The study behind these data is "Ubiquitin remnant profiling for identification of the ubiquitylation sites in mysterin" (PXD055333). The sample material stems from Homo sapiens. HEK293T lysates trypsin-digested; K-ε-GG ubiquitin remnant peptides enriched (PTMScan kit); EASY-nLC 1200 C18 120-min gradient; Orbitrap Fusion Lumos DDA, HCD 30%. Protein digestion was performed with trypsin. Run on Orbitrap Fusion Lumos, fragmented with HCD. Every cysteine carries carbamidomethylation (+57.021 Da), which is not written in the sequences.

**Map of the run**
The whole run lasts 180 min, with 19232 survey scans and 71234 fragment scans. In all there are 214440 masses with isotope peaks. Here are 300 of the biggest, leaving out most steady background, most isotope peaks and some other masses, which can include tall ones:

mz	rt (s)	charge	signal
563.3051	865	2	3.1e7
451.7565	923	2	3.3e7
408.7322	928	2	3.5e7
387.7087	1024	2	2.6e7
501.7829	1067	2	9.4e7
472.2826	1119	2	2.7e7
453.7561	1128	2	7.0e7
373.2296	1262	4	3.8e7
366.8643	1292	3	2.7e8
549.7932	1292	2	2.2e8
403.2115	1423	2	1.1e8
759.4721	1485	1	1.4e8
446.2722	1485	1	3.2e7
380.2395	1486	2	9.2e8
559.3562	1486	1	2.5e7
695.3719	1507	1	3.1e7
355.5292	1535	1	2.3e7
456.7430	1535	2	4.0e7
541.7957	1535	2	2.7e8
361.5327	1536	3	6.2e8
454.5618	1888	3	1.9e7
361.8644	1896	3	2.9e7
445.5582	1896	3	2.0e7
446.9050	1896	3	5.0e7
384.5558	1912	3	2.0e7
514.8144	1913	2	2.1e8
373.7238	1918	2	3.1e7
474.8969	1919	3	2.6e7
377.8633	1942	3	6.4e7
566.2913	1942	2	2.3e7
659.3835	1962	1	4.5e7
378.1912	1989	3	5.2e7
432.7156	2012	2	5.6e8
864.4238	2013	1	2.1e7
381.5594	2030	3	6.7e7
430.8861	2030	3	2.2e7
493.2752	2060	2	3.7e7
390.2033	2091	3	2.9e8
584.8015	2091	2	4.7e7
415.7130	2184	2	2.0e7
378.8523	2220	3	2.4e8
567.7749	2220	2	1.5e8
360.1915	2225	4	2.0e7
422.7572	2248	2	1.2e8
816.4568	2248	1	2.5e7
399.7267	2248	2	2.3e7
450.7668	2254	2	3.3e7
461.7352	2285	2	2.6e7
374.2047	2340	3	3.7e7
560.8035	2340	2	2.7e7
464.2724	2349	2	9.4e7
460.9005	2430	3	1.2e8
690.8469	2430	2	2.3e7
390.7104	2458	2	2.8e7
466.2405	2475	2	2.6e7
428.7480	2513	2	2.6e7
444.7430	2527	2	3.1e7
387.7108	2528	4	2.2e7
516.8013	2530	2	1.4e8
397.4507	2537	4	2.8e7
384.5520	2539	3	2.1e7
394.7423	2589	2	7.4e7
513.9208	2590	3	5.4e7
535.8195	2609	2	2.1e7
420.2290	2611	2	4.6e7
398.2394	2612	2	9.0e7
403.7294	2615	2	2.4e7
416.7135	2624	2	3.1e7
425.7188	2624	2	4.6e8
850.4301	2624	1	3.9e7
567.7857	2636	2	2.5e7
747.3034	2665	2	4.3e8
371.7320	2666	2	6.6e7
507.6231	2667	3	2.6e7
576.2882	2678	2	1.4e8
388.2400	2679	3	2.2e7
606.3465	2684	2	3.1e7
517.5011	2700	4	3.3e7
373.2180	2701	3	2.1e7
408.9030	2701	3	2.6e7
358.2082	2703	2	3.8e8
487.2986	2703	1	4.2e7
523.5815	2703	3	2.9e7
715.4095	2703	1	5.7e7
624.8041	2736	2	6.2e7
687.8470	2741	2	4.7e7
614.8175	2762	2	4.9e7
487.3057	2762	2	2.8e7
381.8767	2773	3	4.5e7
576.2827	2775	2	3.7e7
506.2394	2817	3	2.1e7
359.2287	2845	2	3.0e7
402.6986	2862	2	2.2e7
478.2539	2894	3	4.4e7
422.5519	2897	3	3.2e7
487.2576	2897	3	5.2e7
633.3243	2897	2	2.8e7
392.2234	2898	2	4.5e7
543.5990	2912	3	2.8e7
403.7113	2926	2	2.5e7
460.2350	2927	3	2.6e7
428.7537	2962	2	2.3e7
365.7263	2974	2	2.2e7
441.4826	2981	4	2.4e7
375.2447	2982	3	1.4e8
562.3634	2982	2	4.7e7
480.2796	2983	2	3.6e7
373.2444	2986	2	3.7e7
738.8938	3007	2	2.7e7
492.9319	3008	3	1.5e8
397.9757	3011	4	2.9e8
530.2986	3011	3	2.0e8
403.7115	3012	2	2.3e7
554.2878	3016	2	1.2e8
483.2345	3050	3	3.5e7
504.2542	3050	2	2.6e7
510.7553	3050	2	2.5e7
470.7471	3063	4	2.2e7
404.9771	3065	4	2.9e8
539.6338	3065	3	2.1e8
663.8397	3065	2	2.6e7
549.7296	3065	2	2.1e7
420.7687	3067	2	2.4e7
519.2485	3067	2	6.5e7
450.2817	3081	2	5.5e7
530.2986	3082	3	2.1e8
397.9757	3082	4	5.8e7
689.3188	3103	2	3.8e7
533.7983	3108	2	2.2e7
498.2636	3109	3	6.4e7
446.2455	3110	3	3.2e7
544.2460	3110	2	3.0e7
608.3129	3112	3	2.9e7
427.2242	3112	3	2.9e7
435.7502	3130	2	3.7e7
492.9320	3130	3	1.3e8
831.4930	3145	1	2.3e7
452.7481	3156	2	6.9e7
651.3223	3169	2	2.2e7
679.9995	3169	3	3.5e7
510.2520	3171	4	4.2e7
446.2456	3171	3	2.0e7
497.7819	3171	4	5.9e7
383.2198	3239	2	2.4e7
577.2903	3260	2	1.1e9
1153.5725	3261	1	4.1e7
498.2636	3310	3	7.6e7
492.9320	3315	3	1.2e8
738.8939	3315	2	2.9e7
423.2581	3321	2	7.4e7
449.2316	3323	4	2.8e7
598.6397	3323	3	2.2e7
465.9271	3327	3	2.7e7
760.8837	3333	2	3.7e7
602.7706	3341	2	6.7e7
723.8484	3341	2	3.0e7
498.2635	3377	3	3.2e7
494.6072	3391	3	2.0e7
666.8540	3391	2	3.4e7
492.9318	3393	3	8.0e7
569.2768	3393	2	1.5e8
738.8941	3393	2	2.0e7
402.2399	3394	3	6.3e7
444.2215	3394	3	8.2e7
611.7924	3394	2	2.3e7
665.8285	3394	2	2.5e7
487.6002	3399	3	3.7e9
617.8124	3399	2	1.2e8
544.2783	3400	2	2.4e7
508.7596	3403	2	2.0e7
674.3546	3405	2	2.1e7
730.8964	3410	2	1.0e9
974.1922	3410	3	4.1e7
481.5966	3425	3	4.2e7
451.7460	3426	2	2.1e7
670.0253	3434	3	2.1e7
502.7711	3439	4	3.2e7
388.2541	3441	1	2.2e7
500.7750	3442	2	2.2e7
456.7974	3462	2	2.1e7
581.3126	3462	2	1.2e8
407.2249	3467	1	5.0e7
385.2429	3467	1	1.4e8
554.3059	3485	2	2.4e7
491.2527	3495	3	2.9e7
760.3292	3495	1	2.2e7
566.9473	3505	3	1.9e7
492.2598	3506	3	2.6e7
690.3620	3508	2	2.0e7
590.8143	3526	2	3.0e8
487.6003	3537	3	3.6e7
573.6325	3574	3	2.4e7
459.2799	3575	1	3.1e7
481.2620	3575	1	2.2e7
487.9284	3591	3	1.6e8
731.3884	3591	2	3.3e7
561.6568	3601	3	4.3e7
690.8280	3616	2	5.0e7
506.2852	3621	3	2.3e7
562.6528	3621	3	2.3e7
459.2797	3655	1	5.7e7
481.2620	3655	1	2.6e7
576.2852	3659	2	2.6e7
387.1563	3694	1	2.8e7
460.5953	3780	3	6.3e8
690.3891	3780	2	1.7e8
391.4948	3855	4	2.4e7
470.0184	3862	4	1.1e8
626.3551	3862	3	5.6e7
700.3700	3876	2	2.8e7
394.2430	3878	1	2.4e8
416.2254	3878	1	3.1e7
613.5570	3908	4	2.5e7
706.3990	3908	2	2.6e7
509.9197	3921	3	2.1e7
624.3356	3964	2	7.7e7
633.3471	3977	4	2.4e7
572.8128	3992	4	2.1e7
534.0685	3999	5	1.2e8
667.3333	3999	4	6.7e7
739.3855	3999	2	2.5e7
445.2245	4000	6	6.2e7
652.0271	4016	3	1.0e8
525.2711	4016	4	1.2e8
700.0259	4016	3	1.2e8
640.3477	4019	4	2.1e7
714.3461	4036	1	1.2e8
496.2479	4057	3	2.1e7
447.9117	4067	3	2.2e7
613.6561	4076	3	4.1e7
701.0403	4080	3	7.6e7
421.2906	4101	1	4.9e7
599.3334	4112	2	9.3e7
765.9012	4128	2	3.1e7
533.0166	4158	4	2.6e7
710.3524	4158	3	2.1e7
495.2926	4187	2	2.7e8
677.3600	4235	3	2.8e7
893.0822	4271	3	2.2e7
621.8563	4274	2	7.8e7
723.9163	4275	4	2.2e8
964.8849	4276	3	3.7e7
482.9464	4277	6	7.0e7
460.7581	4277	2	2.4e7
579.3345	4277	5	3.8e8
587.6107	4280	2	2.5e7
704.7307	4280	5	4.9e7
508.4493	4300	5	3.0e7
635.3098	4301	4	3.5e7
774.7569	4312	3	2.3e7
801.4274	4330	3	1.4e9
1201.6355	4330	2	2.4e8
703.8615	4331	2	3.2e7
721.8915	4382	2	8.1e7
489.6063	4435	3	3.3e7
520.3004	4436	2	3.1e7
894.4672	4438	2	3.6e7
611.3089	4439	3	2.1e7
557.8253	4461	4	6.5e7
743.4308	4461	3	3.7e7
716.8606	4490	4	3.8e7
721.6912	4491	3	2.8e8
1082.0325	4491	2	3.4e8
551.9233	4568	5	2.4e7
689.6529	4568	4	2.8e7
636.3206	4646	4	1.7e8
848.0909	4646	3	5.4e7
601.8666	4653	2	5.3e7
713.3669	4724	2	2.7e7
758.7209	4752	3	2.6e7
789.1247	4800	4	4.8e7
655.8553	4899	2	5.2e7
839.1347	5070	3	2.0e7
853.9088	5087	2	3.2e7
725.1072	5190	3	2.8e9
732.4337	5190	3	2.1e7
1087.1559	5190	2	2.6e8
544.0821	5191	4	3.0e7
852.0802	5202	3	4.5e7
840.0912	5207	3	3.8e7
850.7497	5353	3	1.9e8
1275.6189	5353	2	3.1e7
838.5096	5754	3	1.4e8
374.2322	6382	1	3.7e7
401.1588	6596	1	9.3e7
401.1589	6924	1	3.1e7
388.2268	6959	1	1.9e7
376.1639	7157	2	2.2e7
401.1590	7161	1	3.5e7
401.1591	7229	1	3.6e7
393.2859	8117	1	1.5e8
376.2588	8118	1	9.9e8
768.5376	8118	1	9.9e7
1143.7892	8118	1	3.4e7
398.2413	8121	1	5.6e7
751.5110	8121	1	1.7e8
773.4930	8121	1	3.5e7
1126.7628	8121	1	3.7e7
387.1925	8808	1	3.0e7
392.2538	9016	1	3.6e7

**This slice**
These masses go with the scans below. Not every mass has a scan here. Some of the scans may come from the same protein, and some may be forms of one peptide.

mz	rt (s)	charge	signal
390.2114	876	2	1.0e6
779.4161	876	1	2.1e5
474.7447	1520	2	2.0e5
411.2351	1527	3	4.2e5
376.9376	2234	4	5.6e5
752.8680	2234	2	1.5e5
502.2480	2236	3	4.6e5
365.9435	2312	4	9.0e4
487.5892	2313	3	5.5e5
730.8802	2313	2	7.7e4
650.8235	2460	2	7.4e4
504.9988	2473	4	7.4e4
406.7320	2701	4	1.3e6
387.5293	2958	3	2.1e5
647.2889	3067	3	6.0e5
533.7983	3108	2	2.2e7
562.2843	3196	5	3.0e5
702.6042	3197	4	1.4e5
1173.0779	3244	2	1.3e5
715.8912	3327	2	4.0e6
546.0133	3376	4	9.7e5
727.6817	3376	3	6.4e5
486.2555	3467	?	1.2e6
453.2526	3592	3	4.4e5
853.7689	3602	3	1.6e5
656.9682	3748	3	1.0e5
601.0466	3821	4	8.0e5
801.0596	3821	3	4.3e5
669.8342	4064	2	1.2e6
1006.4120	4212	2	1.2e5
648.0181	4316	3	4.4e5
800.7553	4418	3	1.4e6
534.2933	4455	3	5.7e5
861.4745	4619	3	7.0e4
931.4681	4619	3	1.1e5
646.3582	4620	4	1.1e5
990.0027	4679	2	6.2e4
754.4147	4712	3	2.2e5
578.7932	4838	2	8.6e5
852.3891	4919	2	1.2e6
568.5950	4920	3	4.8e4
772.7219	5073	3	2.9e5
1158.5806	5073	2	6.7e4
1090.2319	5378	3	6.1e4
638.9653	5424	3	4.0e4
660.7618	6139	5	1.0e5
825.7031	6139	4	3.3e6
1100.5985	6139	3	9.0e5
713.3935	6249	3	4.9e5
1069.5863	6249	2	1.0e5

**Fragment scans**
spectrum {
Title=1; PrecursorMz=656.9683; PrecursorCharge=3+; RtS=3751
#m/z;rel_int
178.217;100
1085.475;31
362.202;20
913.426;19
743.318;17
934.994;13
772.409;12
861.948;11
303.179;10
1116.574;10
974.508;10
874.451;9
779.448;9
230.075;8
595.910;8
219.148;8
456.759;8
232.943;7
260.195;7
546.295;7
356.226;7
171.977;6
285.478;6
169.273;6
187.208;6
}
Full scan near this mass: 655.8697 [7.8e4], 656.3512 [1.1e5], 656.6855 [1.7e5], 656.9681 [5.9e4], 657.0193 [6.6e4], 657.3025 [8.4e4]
Candidate sequences: {"DNQGNLK(gg)GDGLCCYLK": "90%"}
Peak labels:
260.195 → y2 +LK
743.318 → y5 +CCY
913.426 → y7 +GL
1085.475 → y9 +GD
230.075 → b2 +DN

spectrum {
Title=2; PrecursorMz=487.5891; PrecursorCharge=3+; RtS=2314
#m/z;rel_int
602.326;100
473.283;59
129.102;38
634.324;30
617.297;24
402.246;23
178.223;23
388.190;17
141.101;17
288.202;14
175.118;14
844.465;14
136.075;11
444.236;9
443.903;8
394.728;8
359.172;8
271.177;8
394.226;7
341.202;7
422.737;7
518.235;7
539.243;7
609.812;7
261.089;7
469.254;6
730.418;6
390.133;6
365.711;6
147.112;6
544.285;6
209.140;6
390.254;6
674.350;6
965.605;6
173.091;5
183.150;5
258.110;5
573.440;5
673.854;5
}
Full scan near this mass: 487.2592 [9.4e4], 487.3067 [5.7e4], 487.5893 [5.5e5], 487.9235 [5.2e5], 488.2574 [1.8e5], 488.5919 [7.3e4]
Candidate sequences: {"KMEEVK(gg)EANIR": "99%"}
Peak labels:
175.118 → y1 +R
288.202 → y2 +I
402.246 → y3 +N
473.283 → y4 +A
602.326 → y5 +E
844.465 → y6 +K(gg)
422.737 → y6^2+
617.297 → b5
271.177 → y2-17
261.089 → internal ME
390.133 → internal MEE

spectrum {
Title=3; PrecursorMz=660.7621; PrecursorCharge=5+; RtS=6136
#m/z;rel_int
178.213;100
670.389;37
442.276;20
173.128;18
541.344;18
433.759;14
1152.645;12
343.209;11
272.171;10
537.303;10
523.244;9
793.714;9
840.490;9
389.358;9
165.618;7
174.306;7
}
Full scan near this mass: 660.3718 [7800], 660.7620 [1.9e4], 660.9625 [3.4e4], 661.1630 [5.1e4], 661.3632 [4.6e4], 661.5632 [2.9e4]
Candidate sequences: {"SLQELFLAHILSPWGAEVK(gg)AEPVEVVAPR": "90%"}
Peak labels:
272.171 → y2 +PR
343.209 → y3 +A
442.276 → y4 +V
541.344 → y5 +V
670.389 → y6 +E
433.759 → y8^2+ +PV
1152.645 → b10
173.128 → a2

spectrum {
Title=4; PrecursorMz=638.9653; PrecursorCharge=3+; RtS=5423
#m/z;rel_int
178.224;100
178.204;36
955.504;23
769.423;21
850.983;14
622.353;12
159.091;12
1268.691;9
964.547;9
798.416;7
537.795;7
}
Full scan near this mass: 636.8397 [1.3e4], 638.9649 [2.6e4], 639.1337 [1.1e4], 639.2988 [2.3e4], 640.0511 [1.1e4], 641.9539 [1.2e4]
Candidate sequences: {"DCGNEAAK(gg)WFTNFLK": "90%"}
Peak labels:
622.353 → y5
769.423 → y6 +F
955.504 → y7 +W
1268.691 → y9 +AK(gg)
159.091 → Imm-W

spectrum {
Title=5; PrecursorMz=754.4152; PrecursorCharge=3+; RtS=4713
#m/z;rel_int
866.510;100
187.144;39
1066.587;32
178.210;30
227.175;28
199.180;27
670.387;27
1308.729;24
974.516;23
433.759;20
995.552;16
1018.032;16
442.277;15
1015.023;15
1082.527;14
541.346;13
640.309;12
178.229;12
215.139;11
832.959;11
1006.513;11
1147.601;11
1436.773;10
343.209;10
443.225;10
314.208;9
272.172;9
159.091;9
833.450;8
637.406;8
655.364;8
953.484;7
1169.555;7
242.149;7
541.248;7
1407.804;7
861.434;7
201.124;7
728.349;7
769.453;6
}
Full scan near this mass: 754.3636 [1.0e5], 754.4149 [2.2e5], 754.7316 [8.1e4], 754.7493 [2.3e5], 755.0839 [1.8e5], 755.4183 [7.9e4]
Compared with scan 3, the neutral mass is about 1038.55 Da lighter. Recurring here: that scan's y2, y3, y4, y5, y6 and y8^2+.
Candidate sequences: {"ILSPWGAEVK(gg)AEPVEVVAPR": "99%"}
Peak labels:
272.172 → y2 +PR
343.209 → y3 +A
442.277 → y4 +V
541.346 → y5 +V
670.387 → y6 +E
769.453 → y7 +V
866.510 → y8 +P
433.759 → y8^2+
995.552 → y9 +E
1066.587 → y10 +A
1308.729 → y11 +K(gg)
1407.804 → y12 +V
832.959 → y15^2+ +GAE
974.516 → y17^2+ +PW
1018.032 → y18^2+ +S
227.175 → b2 +IL
314.208 → b3 +S
199.180 → a2
201.124 → internal LS
443.225 → internal K(gg)AE
640.309 → internal PWGAEV
159.091 → Imm-W

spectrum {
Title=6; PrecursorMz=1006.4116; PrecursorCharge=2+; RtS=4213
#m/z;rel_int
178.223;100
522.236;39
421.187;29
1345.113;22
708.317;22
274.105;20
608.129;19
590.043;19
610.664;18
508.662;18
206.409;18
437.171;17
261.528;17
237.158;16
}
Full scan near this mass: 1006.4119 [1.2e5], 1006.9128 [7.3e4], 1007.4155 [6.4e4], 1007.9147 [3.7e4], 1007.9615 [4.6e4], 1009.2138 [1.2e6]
Candidate sequences: {"SDAYYCTGDVTAWTK(gg)C": "90%"}
Peak labels:
421.187 → y2 +K(gg)C
522.236 → y3 +T
708.317 → y4 +W
274.105 → b3 +SDA
437.171 → b4 +Y

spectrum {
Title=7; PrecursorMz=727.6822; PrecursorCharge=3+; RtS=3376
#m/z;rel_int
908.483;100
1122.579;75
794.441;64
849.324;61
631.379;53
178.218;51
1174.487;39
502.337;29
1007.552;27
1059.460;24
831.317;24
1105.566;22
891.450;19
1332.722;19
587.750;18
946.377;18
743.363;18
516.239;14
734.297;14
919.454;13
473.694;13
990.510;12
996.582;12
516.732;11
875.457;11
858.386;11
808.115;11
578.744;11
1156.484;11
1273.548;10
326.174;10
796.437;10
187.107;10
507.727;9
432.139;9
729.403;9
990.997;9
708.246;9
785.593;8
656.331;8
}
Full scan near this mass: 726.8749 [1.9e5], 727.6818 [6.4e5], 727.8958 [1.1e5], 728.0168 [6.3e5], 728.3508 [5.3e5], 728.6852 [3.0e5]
Candidate sequences: {"GGSDDSSKDPIDVNYEK(gg)LK": "99%"}
Peak labels:
502.337 → y3 +K(gg)LK
631.379 → y4 +E
794.441 → y5 +Y
908.483 → y6 +N
1007.552 → y7 +V
1122.579 → y8 +D
1332.722 → y10 +PI
875.457 → y14^2+
432.139 → b5
734.297 → b8 +SSK
849.324 → b9 +D
946.377 → b10 +P
473.694 → b10^2+
1059.460 → b11 +I
1174.487 → b12 +D
587.750 → b12^2+
1273.548 → b13 +V
891.450 → y6-17
1105.566 → y8-17
831.317 → b9-18
1156.484 → b12-18
578.744 → b12-18^2+
326.174 → internal DPI

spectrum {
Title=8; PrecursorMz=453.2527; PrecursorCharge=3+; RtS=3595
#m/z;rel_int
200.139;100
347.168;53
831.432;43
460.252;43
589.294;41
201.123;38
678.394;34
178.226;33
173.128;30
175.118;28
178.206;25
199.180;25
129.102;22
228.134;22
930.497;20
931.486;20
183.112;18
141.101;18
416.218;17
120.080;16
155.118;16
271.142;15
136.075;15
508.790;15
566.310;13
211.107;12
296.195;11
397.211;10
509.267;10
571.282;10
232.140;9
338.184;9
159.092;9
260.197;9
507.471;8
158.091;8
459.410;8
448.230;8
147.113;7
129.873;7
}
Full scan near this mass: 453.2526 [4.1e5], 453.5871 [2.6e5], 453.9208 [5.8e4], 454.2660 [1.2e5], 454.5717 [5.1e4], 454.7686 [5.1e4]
Candidate sequences: {"NLSLVK(gg)ELGDR": "99%"}
Peak labels:
175.118 → y1 +R
347.168 → y3 +GD
460.252 → y4 +L
589.294 → y5 +E
831.432 → y6 +K(gg)
416.218 → y6^2+
930.497 → y7 +V
228.134 → b2 +NL
158.091 → y1-17
571.282 → y5-18
211.107 → b2-17
200.139 → a2
173.128 → internal LS-28
183.112 → internal LS-18
201.123 → internal LS

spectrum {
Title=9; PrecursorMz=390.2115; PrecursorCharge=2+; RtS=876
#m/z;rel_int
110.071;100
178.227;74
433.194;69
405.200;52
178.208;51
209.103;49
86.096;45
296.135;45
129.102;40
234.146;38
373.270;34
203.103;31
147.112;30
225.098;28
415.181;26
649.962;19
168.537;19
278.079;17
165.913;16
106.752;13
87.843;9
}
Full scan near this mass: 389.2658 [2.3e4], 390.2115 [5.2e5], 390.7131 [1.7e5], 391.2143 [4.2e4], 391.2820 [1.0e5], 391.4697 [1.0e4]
Candidate sequences: {"HASHISK": "95%"}
Peak labels:
147.112 → y1 +K
234.146 → y2 +S
209.103 → b2 +HA
296.135 → b3 +S
433.194 → b4 +H
129.102 → y1-18
415.181 → b4-18
405.200 → a4
225.098 → internal SH
86.096 → Imm-L/I
110.071 → Imm-H

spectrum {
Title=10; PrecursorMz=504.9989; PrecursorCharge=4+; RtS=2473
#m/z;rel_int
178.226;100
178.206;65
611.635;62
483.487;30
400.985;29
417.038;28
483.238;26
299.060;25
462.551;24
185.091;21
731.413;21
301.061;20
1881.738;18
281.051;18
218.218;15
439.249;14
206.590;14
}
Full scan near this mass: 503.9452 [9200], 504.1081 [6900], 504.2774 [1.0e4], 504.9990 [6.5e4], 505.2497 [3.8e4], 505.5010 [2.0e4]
Candidate sequences: {"SPSDEYKDNLHQVSK(gg)R": "55%", "other": "45%"}
Peak labels:
731.413 → y5
611.635 → y14^3+
483.238 → y15^4+ +P
185.091 → b2 +SP
483.487 → y15^4+ M+1

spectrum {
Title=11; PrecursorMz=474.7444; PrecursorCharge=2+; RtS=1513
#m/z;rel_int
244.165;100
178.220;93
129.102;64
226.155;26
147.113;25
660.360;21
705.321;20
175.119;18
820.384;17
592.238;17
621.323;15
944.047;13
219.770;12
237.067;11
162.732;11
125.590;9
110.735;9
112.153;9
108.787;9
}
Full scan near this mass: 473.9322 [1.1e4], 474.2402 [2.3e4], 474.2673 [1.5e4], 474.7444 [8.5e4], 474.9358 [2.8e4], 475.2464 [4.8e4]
Candidate sequences: {"KCSESIPK": "99%"}
Peak labels:
147.113 → y1 +K
244.165 → y2 +P
660.360 → y6
820.384 → y7 +C
592.238 → b5
705.321 → b6 +I
129.102 → y1-18
226.155 → y2-18

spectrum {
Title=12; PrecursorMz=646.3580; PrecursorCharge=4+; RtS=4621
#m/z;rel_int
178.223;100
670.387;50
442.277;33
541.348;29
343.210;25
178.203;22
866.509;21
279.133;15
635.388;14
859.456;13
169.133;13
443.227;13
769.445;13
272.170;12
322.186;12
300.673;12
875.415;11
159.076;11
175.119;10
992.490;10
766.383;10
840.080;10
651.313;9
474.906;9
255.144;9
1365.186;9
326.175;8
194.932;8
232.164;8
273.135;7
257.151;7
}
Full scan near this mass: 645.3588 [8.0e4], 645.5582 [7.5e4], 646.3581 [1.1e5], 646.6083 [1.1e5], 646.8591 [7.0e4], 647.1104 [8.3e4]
Relative to scan 5, this peptide measures about 321.18 Da heavier. Shared peaks include scan 5's y2, y3, y4, y5, y6, y7 and y8. Shifted by that mass: scan 5's b3 to 635.388 (b6 here).
Candidate sequences: {"LAHILSPWGAEVK(gg)AEPVEVVAPR": "90%"}
Peak labels:
175.119 → y1 +R
272.170 → y2 +P
343.210 → y3 +A
442.277 → y4 +V
541.348 → y5 +V
670.387 → y6 +E
769.445 → y7 +V
866.509 → y8 +P
322.186 → b3 +LAH
635.388 → b6 +ILS
255.144 → y2-17
443.227 → internal K(gg)AE

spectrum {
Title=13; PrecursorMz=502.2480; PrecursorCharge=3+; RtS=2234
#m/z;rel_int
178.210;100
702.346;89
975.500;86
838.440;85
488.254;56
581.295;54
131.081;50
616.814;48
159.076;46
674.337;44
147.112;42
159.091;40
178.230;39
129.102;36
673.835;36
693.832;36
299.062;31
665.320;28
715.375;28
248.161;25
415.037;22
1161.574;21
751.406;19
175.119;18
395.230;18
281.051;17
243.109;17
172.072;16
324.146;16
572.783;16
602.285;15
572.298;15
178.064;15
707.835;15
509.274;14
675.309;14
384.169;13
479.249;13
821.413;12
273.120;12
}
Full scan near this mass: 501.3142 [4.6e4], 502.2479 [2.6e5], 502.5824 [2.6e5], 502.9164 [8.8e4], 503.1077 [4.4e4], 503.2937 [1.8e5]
Candidate sequences: {"TGNAWHSK(gg)NFTK": "99%"}
Peak labels:
147.112 → y1 +K
248.161 → y2 +T
395.230 → y3 +F
509.274 → y4 +N
751.406 → y5 +K(gg)
838.440 → y6 +S
975.500 → y7 +H
488.254 → y7^2+
1161.574 → y8 +W
581.295 → y8^2+
616.814 → y9^2+ +A
673.835 → y10^2+ +N
702.346 → y11^2+ +G
159.076 → b2 +TG
273.120 → b3 +N
129.102 → y1-18
821.413 → y6-17
479.249 → y7-18^2+
572.298 → y8-18^2+
572.783 → y8-17^2+
665.320 → y10-17^2+
693.832 → y11-17^2+
131.081 → a2
172.072 → internal GN
243.109 → internal GNA
324.146 → internal WH
159.091 → Imm-W
674.337 → y10^2+ M+1

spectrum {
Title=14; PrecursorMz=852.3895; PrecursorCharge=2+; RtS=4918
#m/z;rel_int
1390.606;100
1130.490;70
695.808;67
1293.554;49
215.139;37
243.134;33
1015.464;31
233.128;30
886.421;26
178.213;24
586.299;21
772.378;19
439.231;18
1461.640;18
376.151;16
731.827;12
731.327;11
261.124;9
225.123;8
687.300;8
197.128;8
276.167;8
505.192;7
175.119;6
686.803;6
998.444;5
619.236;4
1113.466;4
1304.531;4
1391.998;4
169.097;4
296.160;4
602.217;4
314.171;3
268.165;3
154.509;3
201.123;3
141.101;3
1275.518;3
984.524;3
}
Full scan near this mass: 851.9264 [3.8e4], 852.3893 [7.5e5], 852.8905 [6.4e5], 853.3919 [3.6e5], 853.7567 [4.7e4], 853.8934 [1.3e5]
Candidate sequences: {"ELAPYDENWFYTR": "99%"}
Peak labels:
175.119 → y1 +R
276.167 → y2 +T
439.231 → y3 +Y
586.299 → y4 +F
772.378 → y5 +W
886.421 → y6 +N
1015.464 → y7 +E
1130.490 → y8 +D
1293.554 → y9 +Y
1390.606 → y10 +P
695.808 → y10^2+
1461.640 → y11 +A
731.327 → y11^2+
243.134 → b2 +EL
314.171 → b3 +A
998.444 → y7-17
1113.466 → y8-17
686.803 → y10-18^2+
687.300 → y10-17^2+
225.123 → b2-18
296.160 → b3-18
215.139 → a2
141.101 → internal AP-28
169.097 → internal AP
233.128 → internal PY-28
261.124 → internal PY
376.151 → internal PYD
505.192 → internal PYDE
619.236 → internal PYDEN
731.827 → y11^2+ M+1

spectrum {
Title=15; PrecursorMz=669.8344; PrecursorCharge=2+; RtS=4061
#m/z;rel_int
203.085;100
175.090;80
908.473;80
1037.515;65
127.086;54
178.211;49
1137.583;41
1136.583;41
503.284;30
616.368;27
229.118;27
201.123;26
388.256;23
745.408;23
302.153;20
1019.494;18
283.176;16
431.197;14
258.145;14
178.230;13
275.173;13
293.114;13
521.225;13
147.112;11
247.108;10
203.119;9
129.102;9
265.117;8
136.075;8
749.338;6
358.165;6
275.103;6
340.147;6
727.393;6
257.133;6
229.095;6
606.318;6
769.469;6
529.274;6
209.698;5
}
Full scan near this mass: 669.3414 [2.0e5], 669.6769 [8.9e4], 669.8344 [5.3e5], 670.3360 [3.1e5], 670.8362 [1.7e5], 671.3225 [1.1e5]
Candidate sequences: {"AMVEYEIDLQK": "99%"}
Peak labels:
147.112 → y1 +K
275.173 → y2 +Q
388.256 → y3 +L
503.284 → y4 +D
616.368 → y5 +I
745.408 → y6 +E
908.473 → y7 +Y
1037.515 → y8 +E
1136.583 → y9 +V
203.085 → b2 +AM
302.153 → b3 +V
431.197 → b4 +E
129.102 → y1-18
258.145 → y2-17
727.393 → y6-18
1019.494 → y8-18
175.090 → a2
201.123 → internal VE-28
229.118 → internal VE
265.117 → internal EY-28
275.103 → internal EY-18
293.114 → internal EY
521.225 → internal VEYE
136.075 → Imm-Y
1137.583 → y9 M+1

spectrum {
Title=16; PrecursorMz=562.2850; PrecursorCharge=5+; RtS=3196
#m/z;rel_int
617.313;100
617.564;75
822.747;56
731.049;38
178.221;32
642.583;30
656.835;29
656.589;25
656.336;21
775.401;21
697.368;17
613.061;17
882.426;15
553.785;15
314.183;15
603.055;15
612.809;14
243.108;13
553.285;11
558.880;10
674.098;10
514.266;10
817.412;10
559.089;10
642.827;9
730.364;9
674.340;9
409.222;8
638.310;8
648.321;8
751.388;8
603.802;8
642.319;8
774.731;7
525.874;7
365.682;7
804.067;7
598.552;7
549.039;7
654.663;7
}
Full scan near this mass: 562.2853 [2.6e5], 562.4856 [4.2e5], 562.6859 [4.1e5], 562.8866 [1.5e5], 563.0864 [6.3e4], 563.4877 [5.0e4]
Candidate sequences: {"GGAGVGSMTKIYGGRQRNGVMPSHFSR": "90%"}
Peak labels:
409.222 → y3 +FSR
730.364 → y6 +PSH
365.682 → y6^2+
654.663 → y17^3+
697.368 → y18^3+ +K
731.049 → y19^3+ +T
774.731 → y20^3+ +M
822.747 → y22^3+ +GS
243.108 → b4
558.880 → precursor-17^5+

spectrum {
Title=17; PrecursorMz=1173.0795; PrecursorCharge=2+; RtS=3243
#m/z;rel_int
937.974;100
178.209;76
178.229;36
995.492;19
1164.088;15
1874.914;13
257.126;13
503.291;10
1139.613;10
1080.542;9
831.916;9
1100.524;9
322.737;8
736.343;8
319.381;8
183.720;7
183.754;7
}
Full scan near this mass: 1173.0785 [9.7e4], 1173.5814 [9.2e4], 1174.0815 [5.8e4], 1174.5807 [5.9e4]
Candidate sequences: {"GGAAVDPDSGLEHSAHVLEK(gg)GGK": "75%", "GGAAVDPDSGLEHSAHVLEKGGK(gg)": "10%"}
The site of the modification is ambiguous.
Peak labels (best match):
503.291 → y4
1139.613 → y10
831.916 → y15^2+
1874.914 → y17 +PD
937.974 → y17^2+
995.492 → y18^2+ +D
1080.542 → y20^2+ +AV
257.126 → b4
1164.088 → precursor-18^2+

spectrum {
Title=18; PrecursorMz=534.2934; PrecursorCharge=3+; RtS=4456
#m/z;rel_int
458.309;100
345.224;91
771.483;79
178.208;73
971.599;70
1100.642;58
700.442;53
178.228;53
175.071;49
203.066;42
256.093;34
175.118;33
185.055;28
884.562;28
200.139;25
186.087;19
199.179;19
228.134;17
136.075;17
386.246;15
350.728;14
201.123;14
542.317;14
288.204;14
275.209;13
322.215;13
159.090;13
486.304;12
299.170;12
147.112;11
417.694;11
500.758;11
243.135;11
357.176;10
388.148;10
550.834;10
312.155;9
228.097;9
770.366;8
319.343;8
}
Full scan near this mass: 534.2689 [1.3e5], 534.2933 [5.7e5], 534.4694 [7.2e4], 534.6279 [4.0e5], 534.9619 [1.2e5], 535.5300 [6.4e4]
Candidate sequences: {"DSANLESLAK(gg)LGIR": "99%"}
Peak labels:
175.118 → y1 +R
288.204 → y2 +I
345.224 → y3 +G
458.309 → y4 +L
700.442 → y5 +K(gg)
350.728 → y5^2+
771.483 → y6 +A
386.246 → y6^2+
884.562 → y7 +L
971.599 → y8 +S
486.304 → y8^2+
1100.642 → y9 +E
550.834 → y9^2+
203.066 → b2 +DS
388.148 → b4 +AN
542.317 → y9-17^2+
185.055 → b2-18
256.093 → b3-18
175.071 → a2
186.087 → internal AN
200.139 → internal NL-28
201.123 → internal SL
228.134 → internal NL
243.135 → internal LE
299.170 → internal ANL
357.176 → internal NLE

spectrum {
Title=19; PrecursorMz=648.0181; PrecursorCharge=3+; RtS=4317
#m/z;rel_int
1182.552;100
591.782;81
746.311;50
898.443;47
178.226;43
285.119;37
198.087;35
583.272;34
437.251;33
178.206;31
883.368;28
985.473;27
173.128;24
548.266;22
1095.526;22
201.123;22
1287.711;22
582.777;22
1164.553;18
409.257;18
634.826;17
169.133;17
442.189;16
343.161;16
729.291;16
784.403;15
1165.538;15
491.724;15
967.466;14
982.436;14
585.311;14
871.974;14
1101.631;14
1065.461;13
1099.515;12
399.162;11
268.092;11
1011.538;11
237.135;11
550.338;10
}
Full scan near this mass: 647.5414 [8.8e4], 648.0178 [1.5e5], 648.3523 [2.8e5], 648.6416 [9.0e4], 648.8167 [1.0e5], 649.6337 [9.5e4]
Candidate sequences: {"AQNDLIWNIKDELK(gg)K": "30%", "AQNDLIWNIKDELKK(gg)": "25%", "AQNDLIWNIK(gg)DELKK": "5%", "other": "40%"}
The site of the modification is ambiguous.
Peak labels (best match):
1101.631 → y8
1287.711 → y9 +W
871.974 → y13^2+

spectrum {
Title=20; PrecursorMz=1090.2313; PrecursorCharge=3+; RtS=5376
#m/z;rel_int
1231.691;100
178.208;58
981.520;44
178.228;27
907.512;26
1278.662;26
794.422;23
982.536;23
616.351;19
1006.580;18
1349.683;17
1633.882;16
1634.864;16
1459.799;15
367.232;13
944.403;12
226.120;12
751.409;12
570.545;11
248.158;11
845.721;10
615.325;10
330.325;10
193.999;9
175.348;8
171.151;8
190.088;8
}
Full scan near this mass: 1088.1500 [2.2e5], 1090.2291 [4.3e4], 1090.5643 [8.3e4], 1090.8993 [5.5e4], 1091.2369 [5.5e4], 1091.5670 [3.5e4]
Candidate sequences: {"LGPVPSSTIEPAEAQSASSDLPQVLSTSTGLTK": "90%"}
Peak labels:
248.158 → y2 +TK
794.422 → y8
907.512 → y9 +L
1006.580 → y10 +V
1231.691 → y12 +PQ
616.351 → y12^2+
1459.799 → y14 +DL
1633.882 → y16 +SS
367.232 → b4
981.520 → b10
1278.662 → b13 +PAE
1349.683 → b14 +A
226.120 → internal PQ

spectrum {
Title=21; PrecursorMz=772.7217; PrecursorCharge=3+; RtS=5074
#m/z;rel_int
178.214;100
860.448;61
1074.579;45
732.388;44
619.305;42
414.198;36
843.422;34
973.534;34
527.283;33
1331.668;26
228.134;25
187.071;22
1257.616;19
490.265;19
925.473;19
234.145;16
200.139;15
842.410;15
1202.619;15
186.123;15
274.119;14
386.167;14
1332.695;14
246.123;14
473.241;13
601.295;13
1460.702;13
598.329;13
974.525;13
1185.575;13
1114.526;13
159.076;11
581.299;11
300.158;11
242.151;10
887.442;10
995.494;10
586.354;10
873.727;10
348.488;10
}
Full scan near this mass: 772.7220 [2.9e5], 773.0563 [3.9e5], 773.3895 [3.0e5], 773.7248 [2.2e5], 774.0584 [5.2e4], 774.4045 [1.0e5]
Candidate sequences: {"DALNLAQMQEQTLQLEQQSK": "99%"}
Peak labels:
234.145 → y2 +SK
490.265 → y4 +QQ
619.305 → y5 +E
732.388 → y6 +L
860.448 → y7 +Q
973.534 → y8 +L
1074.579 → y9 +T
1331.668 → y11 +EQ
187.071 → b2 +DA
300.158 → b3 +L
414.198 → b4 +N
527.283 → b5 +L
598.329 → b6 +A
1114.526 → b10
473.241 → y4-17
601.295 → y5-18
843.422 → y7-17
581.299 → b6-17
159.076 → a2
200.139 → internal LN-28
228.134 → internal LN
242.151 → internal LQ
386.167 → internal QEQ

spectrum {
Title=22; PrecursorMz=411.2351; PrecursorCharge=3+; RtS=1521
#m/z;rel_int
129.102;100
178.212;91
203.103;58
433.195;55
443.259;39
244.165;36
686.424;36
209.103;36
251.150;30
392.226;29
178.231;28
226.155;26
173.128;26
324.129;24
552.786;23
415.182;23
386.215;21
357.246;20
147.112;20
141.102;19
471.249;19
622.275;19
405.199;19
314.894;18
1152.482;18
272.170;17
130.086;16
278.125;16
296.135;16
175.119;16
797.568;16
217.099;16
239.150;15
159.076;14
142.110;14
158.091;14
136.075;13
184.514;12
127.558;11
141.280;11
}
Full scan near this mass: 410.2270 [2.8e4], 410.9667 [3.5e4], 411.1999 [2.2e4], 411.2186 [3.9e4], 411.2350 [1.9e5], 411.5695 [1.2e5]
Compared with scan 9, this peptide measures about 452.28 Da heavier. Recurring here: scan 9's b2, b3, b4 and y1. Shifted by that mass: that scan's y2 to 686.424 (y5 here).
Candidate sequences: {"HASHISK(gg)LPK": "99%"}
Peak labels:
147.112 → y1 +K
244.165 → y2 +P
357.246 → y3 +L
686.424 → y5 +SK(gg)
209.103 → b2 +HA
296.135 → b3 +S
433.195 → b4 +H
217.099 → b4^2+
129.102 → y1-18
130.086 → y1-17
226.155 → y2-18
278.125 → b3-18
415.182 → b4-18
405.199 → a4
443.259 → internal ISK(gg)

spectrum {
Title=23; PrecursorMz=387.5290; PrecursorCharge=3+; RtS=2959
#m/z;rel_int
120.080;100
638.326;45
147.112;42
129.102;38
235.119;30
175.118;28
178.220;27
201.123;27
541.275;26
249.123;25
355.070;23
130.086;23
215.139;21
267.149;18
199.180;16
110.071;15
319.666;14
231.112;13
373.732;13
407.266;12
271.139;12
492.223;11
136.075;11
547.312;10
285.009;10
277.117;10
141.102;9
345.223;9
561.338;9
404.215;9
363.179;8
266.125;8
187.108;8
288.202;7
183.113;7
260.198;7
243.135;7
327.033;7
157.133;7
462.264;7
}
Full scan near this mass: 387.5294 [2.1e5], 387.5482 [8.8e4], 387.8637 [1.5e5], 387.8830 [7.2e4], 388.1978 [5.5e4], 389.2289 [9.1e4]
Candidate sequences: {"VEFFPHQEK": "75%", "other": "25%"}
Peak labels:
147.112 → y1 +K
404.215 → y3 +QE
541.275 → y4 +H
271.139 → y4^2+
638.326 → y5 +P
319.666 → y5^2+
129.102 → y1-18
130.086 → y1-17
201.123 → a2
235.119 → internal PH
249.123 → internal EF-28
266.125 → internal HQ
277.117 → internal EF
363.179 → internal PHQ
492.223 → internal PHQE
110.071 → Imm-H
120.080 → Imm-F

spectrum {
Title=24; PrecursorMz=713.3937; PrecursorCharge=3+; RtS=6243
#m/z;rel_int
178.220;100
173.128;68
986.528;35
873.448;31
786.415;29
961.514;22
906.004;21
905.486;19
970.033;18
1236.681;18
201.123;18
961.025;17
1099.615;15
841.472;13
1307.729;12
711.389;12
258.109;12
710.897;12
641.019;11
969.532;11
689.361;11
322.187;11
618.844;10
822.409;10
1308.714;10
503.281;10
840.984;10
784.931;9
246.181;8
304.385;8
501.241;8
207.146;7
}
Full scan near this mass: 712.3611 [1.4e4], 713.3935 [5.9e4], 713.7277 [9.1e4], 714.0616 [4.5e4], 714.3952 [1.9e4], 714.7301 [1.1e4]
Candidate sequences: {"SLQELFLAHILSPWGAEVK": "99%"}
Peak labels:
246.181 → y2 +VK
503.281 → y5 +GAE
689.361 → y6 +W
786.415 → y7 +P
873.448 → y8 +S
986.528 → y9 +L
1099.615 → y10 +I
1236.681 → y11 +H
618.844 → y11^2+
1307.729 → y12 +A
710.897 → y13^2+ +L
840.984 → y15^2+ +LF
905.486 → y16^2+ +E
969.532 → y17^2+ +Q
201.123 → b2 +SL
961.025 → y17-17^2+
173.128 → a2
258.109 → internal QE
322.187 → internal LAH
970.033 → y17^2+ M+1

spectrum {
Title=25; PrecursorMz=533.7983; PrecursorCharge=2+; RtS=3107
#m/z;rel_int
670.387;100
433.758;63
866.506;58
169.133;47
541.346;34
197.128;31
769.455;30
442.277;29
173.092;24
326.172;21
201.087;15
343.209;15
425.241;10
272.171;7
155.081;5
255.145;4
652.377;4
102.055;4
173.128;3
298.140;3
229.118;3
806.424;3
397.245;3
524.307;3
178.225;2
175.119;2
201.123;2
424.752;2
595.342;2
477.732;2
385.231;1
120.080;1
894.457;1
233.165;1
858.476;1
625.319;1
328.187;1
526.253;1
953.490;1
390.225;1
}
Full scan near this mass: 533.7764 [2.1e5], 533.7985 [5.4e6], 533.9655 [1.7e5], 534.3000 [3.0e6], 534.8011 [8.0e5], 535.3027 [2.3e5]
Against scan 5, the neutral mass is about 1194.64 Da lighter. The peaks in common include scan 5's y2, y3, y4, y5, y6, y7, y8 and y8^2+.
Candidate sequences: {"AEPVEVVAPR": "99%"}
Peak labels:
175.119 → y1 +R
272.171 → y2 +P
343.209 → y3 +A
442.277 → y4 +V
541.346 → y5 +V
670.387 → y6 +E
769.455 → y7 +V
385.231 → y7^2+
866.506 → y8 +P
433.758 → y8^2+
201.087 → b2 +AE
298.140 → b3 +P
526.253 → b5 +VE
625.319 → b6 +V
255.145 → y2-17
652.377 → y6-18
424.752 → y8-18^2+
425.241 → y8-17^2+
173.092 → a2
169.133 → internal PV-28
197.128 → internal PV
201.123 → internal VE-28
229.118 → internal VE
326.172 → internal EPV
328.187 → internal VEV
524.307 → internal PVEVV
595.342 → internal PVEVVA
102.055 → Imm-E

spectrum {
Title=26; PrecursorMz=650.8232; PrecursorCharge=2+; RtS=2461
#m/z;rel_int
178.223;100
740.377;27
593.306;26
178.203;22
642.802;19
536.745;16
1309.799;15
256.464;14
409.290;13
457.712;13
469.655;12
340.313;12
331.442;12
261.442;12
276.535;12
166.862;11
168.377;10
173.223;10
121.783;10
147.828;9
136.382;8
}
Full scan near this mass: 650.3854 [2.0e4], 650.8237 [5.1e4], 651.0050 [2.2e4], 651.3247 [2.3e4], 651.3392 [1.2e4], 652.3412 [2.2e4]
Candidate sequences: unassigned

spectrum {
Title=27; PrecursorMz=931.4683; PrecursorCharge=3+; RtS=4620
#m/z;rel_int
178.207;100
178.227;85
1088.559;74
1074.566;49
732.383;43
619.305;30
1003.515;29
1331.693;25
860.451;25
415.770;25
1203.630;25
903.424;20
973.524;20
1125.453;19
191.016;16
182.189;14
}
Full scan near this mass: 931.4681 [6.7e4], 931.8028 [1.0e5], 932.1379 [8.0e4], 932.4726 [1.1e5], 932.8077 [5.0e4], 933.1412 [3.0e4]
Against scan 21, this peptide measures about 476.24 Da heavier. The peaks in common include scan 21's y5, y6, y7, y8 and y11. Shifted by that mass: that scan's b5 to 1003.515 (b8 here), b6 to 1074.566 (b9 here).
Candidate sequences: {"YAK(gg)DALNLAQMQEQTLQLEQQSK": "90%"}
Peak labels:
619.305 → y5
732.383 → y6 +L
860.451 → y7 +Q
973.524 → y8 +L
1331.693 → y11 +EQT
1003.515 → b8
1074.566 → b9 +A

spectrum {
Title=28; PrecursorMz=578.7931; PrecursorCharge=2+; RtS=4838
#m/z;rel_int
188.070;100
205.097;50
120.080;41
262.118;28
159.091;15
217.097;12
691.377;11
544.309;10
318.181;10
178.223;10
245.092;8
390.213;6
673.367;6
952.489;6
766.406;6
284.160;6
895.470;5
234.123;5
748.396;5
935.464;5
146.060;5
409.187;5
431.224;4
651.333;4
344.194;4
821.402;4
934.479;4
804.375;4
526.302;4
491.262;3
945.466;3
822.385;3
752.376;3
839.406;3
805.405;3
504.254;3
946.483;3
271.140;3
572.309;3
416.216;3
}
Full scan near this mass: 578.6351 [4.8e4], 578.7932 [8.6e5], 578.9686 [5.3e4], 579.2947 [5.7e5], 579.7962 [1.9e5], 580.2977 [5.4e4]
Candidate sequences: {"FNFK(gg)TSLW": "99%"}
Peak labels:
205.097 → y1 +W
318.181 → y2 +L
748.396 → y5 +K(gg)TS
895.470 → y6 +F
262.118 → b2 +FN
409.187 → b3 +F
651.333 → b4 +K(gg)
752.376 → b5 +T
839.406 → b6 +S
952.489 → b7 +L
245.092 → b2-17
821.402 → b6-18
822.385 → b6-17
934.479 → b7-18
935.464 → b7-17
234.123 → a2
344.194 → internal K(gg)T
390.213 → internal FK(gg)
431.224 → internal K(gg)TS
491.262 → internal FK(gg)T
504.254 → internal NFK(gg)
544.309 → internal K(gg)TSL
120.080 → Imm-F
159.091 → Imm-W

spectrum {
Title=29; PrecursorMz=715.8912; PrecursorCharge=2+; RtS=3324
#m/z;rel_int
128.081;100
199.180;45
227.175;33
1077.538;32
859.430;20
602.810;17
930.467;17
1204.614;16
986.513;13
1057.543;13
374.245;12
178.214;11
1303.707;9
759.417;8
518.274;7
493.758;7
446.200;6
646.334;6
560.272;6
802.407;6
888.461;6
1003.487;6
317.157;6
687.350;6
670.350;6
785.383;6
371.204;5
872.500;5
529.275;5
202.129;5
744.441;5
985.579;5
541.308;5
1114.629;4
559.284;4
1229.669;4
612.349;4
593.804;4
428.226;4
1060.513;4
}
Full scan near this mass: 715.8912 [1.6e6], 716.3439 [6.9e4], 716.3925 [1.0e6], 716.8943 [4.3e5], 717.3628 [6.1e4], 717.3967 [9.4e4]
Candidate sequences: not identified

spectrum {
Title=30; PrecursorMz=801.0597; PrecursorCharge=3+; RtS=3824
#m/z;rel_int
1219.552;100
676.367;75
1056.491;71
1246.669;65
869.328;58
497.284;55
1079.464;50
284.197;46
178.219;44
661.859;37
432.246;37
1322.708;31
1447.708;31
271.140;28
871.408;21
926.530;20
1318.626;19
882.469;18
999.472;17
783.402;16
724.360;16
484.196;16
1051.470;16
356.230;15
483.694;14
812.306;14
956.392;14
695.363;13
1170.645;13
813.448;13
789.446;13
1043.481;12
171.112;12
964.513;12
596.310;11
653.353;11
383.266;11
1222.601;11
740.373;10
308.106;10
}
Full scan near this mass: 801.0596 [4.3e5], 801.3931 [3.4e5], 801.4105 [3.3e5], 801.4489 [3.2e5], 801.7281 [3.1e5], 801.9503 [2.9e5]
Candidate sequences: {"TEDHEEAGPLPTK(gg)VNLAHSEI": "90%"}
Peak labels:
783.402 → y7
882.469 → y8 +V
1322.708 → y11 +PTK(gg)
661.859 → y11^2+
724.360 → y19^3+
812.306 → b7
869.328 → b8 +G
483.694 → b9^2+ +P
1079.464 → b10 +L
1051.470 → a10
484.196 → b9^2+ M+1
Probably co-isolated: VALVYGQMNEPPGAR, 2+, precursor 801.41. Ions: b2 171.112, b3 284.197, b4 383.266, y5 497.284, y7 740.373, y8 871.408, y9 999.472, y10 1056.491, y11 1219.552, y12 1318.626

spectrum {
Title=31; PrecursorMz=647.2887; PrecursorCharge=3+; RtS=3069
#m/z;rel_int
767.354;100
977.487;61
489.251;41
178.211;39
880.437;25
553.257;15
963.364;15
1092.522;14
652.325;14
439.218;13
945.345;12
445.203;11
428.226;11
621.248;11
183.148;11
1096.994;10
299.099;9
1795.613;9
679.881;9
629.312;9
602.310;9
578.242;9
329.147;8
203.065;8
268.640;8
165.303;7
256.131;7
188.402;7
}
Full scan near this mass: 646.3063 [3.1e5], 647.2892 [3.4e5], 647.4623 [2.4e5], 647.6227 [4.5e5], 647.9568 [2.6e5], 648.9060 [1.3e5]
Candidate sequences: {"GGSDDSSK(gg)DPIDVNYEK": "90%"}
Peak labels:
439.218 → y3 +YEK
553.257 → y4 +N
652.325 → y5 +V
767.354 → y6 +D
880.437 → y7 +I
977.487 → y8 +P
489.251 → y8^2+
1092.522 → y9 +D
963.364 → b9
299.099 → b4-18
945.345 → b9-18
578.242 → b11-18^2+
203.065 → internal SD
329.147 → internal DVN
445.203 → internal SK(gg)D

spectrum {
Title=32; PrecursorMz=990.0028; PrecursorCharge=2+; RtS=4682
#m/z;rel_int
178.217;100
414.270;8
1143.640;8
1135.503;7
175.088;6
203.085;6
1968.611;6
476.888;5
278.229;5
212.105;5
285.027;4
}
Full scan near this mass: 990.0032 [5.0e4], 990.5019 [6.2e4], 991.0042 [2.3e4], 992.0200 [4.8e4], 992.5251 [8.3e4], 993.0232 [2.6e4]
Candidate sequences: {"AMVEYEIDLQK(gg)MPLGK": "60%", "other": "40%"}
Peak labels:
414.270 → y4
1143.640 → y9
203.085 → b2 +AM
175.088 → a2

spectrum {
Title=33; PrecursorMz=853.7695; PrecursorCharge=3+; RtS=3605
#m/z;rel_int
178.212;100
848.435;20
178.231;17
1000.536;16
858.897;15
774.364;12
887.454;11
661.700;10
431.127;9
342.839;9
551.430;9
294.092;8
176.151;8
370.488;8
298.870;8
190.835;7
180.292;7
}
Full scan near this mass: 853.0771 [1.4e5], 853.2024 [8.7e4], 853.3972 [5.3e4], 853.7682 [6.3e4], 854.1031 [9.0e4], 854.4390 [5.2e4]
Candidate sequences: {"QRYEDQLK(gg)QQQLLNEENLR": "60%", "other": "40%"}
Peak labels:
774.364 → y6
887.454 → y7 +L
1000.536 → y8 +L

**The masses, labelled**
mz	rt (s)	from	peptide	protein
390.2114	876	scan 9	HASHISK	PARP1
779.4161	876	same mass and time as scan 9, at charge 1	HASHISK	PARP1
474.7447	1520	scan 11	KCSESIPK	PARP1
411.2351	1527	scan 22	HASHISK(gg)LPK	PARP1
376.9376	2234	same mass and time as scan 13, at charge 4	TGNAWHSK(gg)NFTK	PARP1
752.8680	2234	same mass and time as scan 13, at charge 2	TGNAWHSK(gg)NFTK	PARP1
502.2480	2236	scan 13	TGNAWHSK(gg)NFTK	PARP1
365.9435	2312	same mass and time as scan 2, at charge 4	KMEEVK(gg)EANIR	PARP1
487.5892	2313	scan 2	KMEEVK(gg)EANIR	PARP1
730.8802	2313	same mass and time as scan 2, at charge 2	KMEEVK(gg)EANIR	PARP1
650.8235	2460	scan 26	unknown	-
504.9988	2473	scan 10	SPSDEYKDNLHQVSK(gg)R (uncertain)	MRTO4, if the peptide is right
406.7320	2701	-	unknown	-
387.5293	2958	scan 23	VEFFPHQEK (uncertain)	RBM26, if the peptide is right
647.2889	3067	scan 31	GGSDDSSK(gg)DPIDVNYEK	PARP1
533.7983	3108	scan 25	AEPVEVVAPR	PARP1
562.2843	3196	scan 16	GGAGVGSMTKIYGGRQRNGVMPSHFSR	RPS19
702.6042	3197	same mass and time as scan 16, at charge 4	GGAGVGSMTKIYGGRQRNGVMPSHFSR	RPS19
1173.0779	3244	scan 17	GGAAVDPDSGLEHSAHVLEK(gg)GGK (site uncertain)	PARP1
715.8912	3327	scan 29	unknown	-
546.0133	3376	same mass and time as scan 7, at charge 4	GGSDDSSKDPIDVNYEK(gg)LK	PARP1
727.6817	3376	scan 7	GGSDDSSKDPIDVNYEK(gg)LK	PARP1
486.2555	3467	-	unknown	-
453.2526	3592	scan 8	NLSLVK(gg)ELGDR	GPSM1
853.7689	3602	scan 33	QRYEDQLK(gg)QQQLLNEENLR (uncertain)	ATAD3A (or a close relative), if the peptide is right
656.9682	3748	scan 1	DNQGNLK(gg)GDGLCCYLK	HTATSF1
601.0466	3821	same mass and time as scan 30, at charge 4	TEDHEEAGPLPTK(gg)VNLAHSEI	TMEM59
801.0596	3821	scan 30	TEDHEEAGPLPTK(gg)VNLAHSEI	TMEM59
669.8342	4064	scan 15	AMVEYEIDLQK	PARP1
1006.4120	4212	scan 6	SDAYYCTGDVTAWTK(gg)C	PARP1
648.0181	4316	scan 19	AQNDLIWNIKDELK(gg)K (only a guess)	PARP1, if the peptide is right
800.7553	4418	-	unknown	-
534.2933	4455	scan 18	DSANLESLAK(gg)LGIR	DUSP9
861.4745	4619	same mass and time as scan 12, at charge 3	LAHILSPWGAEVK(gg)AEPVEVVAPR	PARP1
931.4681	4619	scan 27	YAK(gg)DALNLAQMQEQTLQLEQQSK	ATAD3A
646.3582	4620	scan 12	LAHILSPWGAEVK(gg)AEPVEVVAPR	PARP1
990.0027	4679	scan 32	AMVEYEIDLQK(gg)MPLGK (uncertain)	PARP1, if the peptide is right
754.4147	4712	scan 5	ILSPWGAEVK(gg)AEPVEVVAPR	PARP1
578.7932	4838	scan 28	FNFK(gg)TSLW	PARP1
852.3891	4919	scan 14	ELAPYDENWFYTR	RPS19
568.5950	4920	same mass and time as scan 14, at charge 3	ELAPYDENWFYTR	RPS19
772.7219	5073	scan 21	DALNLAQMQEQTLQLEQQSK	ATAD3A (or a close relative)
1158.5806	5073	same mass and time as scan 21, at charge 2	DALNLAQMQEQTLQLEQQSK	ATAD3A (or a close relative)
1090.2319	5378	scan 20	LGPVPSSTIEPAEAQSASSDLPQVLSTSTGLTK	a variant or close relative of RBM26
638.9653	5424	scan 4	DCGNEAAK(gg)WFTNFLK	MTARC2
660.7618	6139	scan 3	SLQELFLAHILSPWGAEVK(gg)AEPVEVVAPR	PARP1
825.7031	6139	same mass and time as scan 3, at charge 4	SLQELFLAHILSPWGAEVK(gg)AEPVEVVAPR	PARP1
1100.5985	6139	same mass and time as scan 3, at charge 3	SLQELFLAHILSPWGAEVK(gg)AEPVEVVAPR	PARP1
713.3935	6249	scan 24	SLQELFLAHILSPWGAEVK	PARP1
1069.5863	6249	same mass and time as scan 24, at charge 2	SLQELFLAHILSPWGAEVK	PARP1

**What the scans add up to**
- Scans 2, 3, 5, 6, 7, 9, 11, 12, 13, 15, 17, 22, 24, 25, 28 and 31: 16 peptides of Poly [ADP-ribose] polymerase 1 (PARP1, P09874). These scans cover residues 23-30, 306-321, 442-452, 468-496, 529-551, 622-633, 685-695, 780-798, 934-943 and 1007-1014 of its 1014 residues. Scans 19 and 32 may belong here too.
- Scans 14 and 16: 2 peptides of Small ribosomal subunit protein eS19 (RPS19, P39019). These scans cover residues 44-56 and 68-94 of its 145 residues.
- Scans 21 and 27: 2 peptides of ATPase family AAA domain-containing protein 3A (ATAD3A, Q9NVI7). These scans cover residues 70-92 of its 586 residues. 1 of the peptides could also come from a close relative. Scan 33 may belong here too.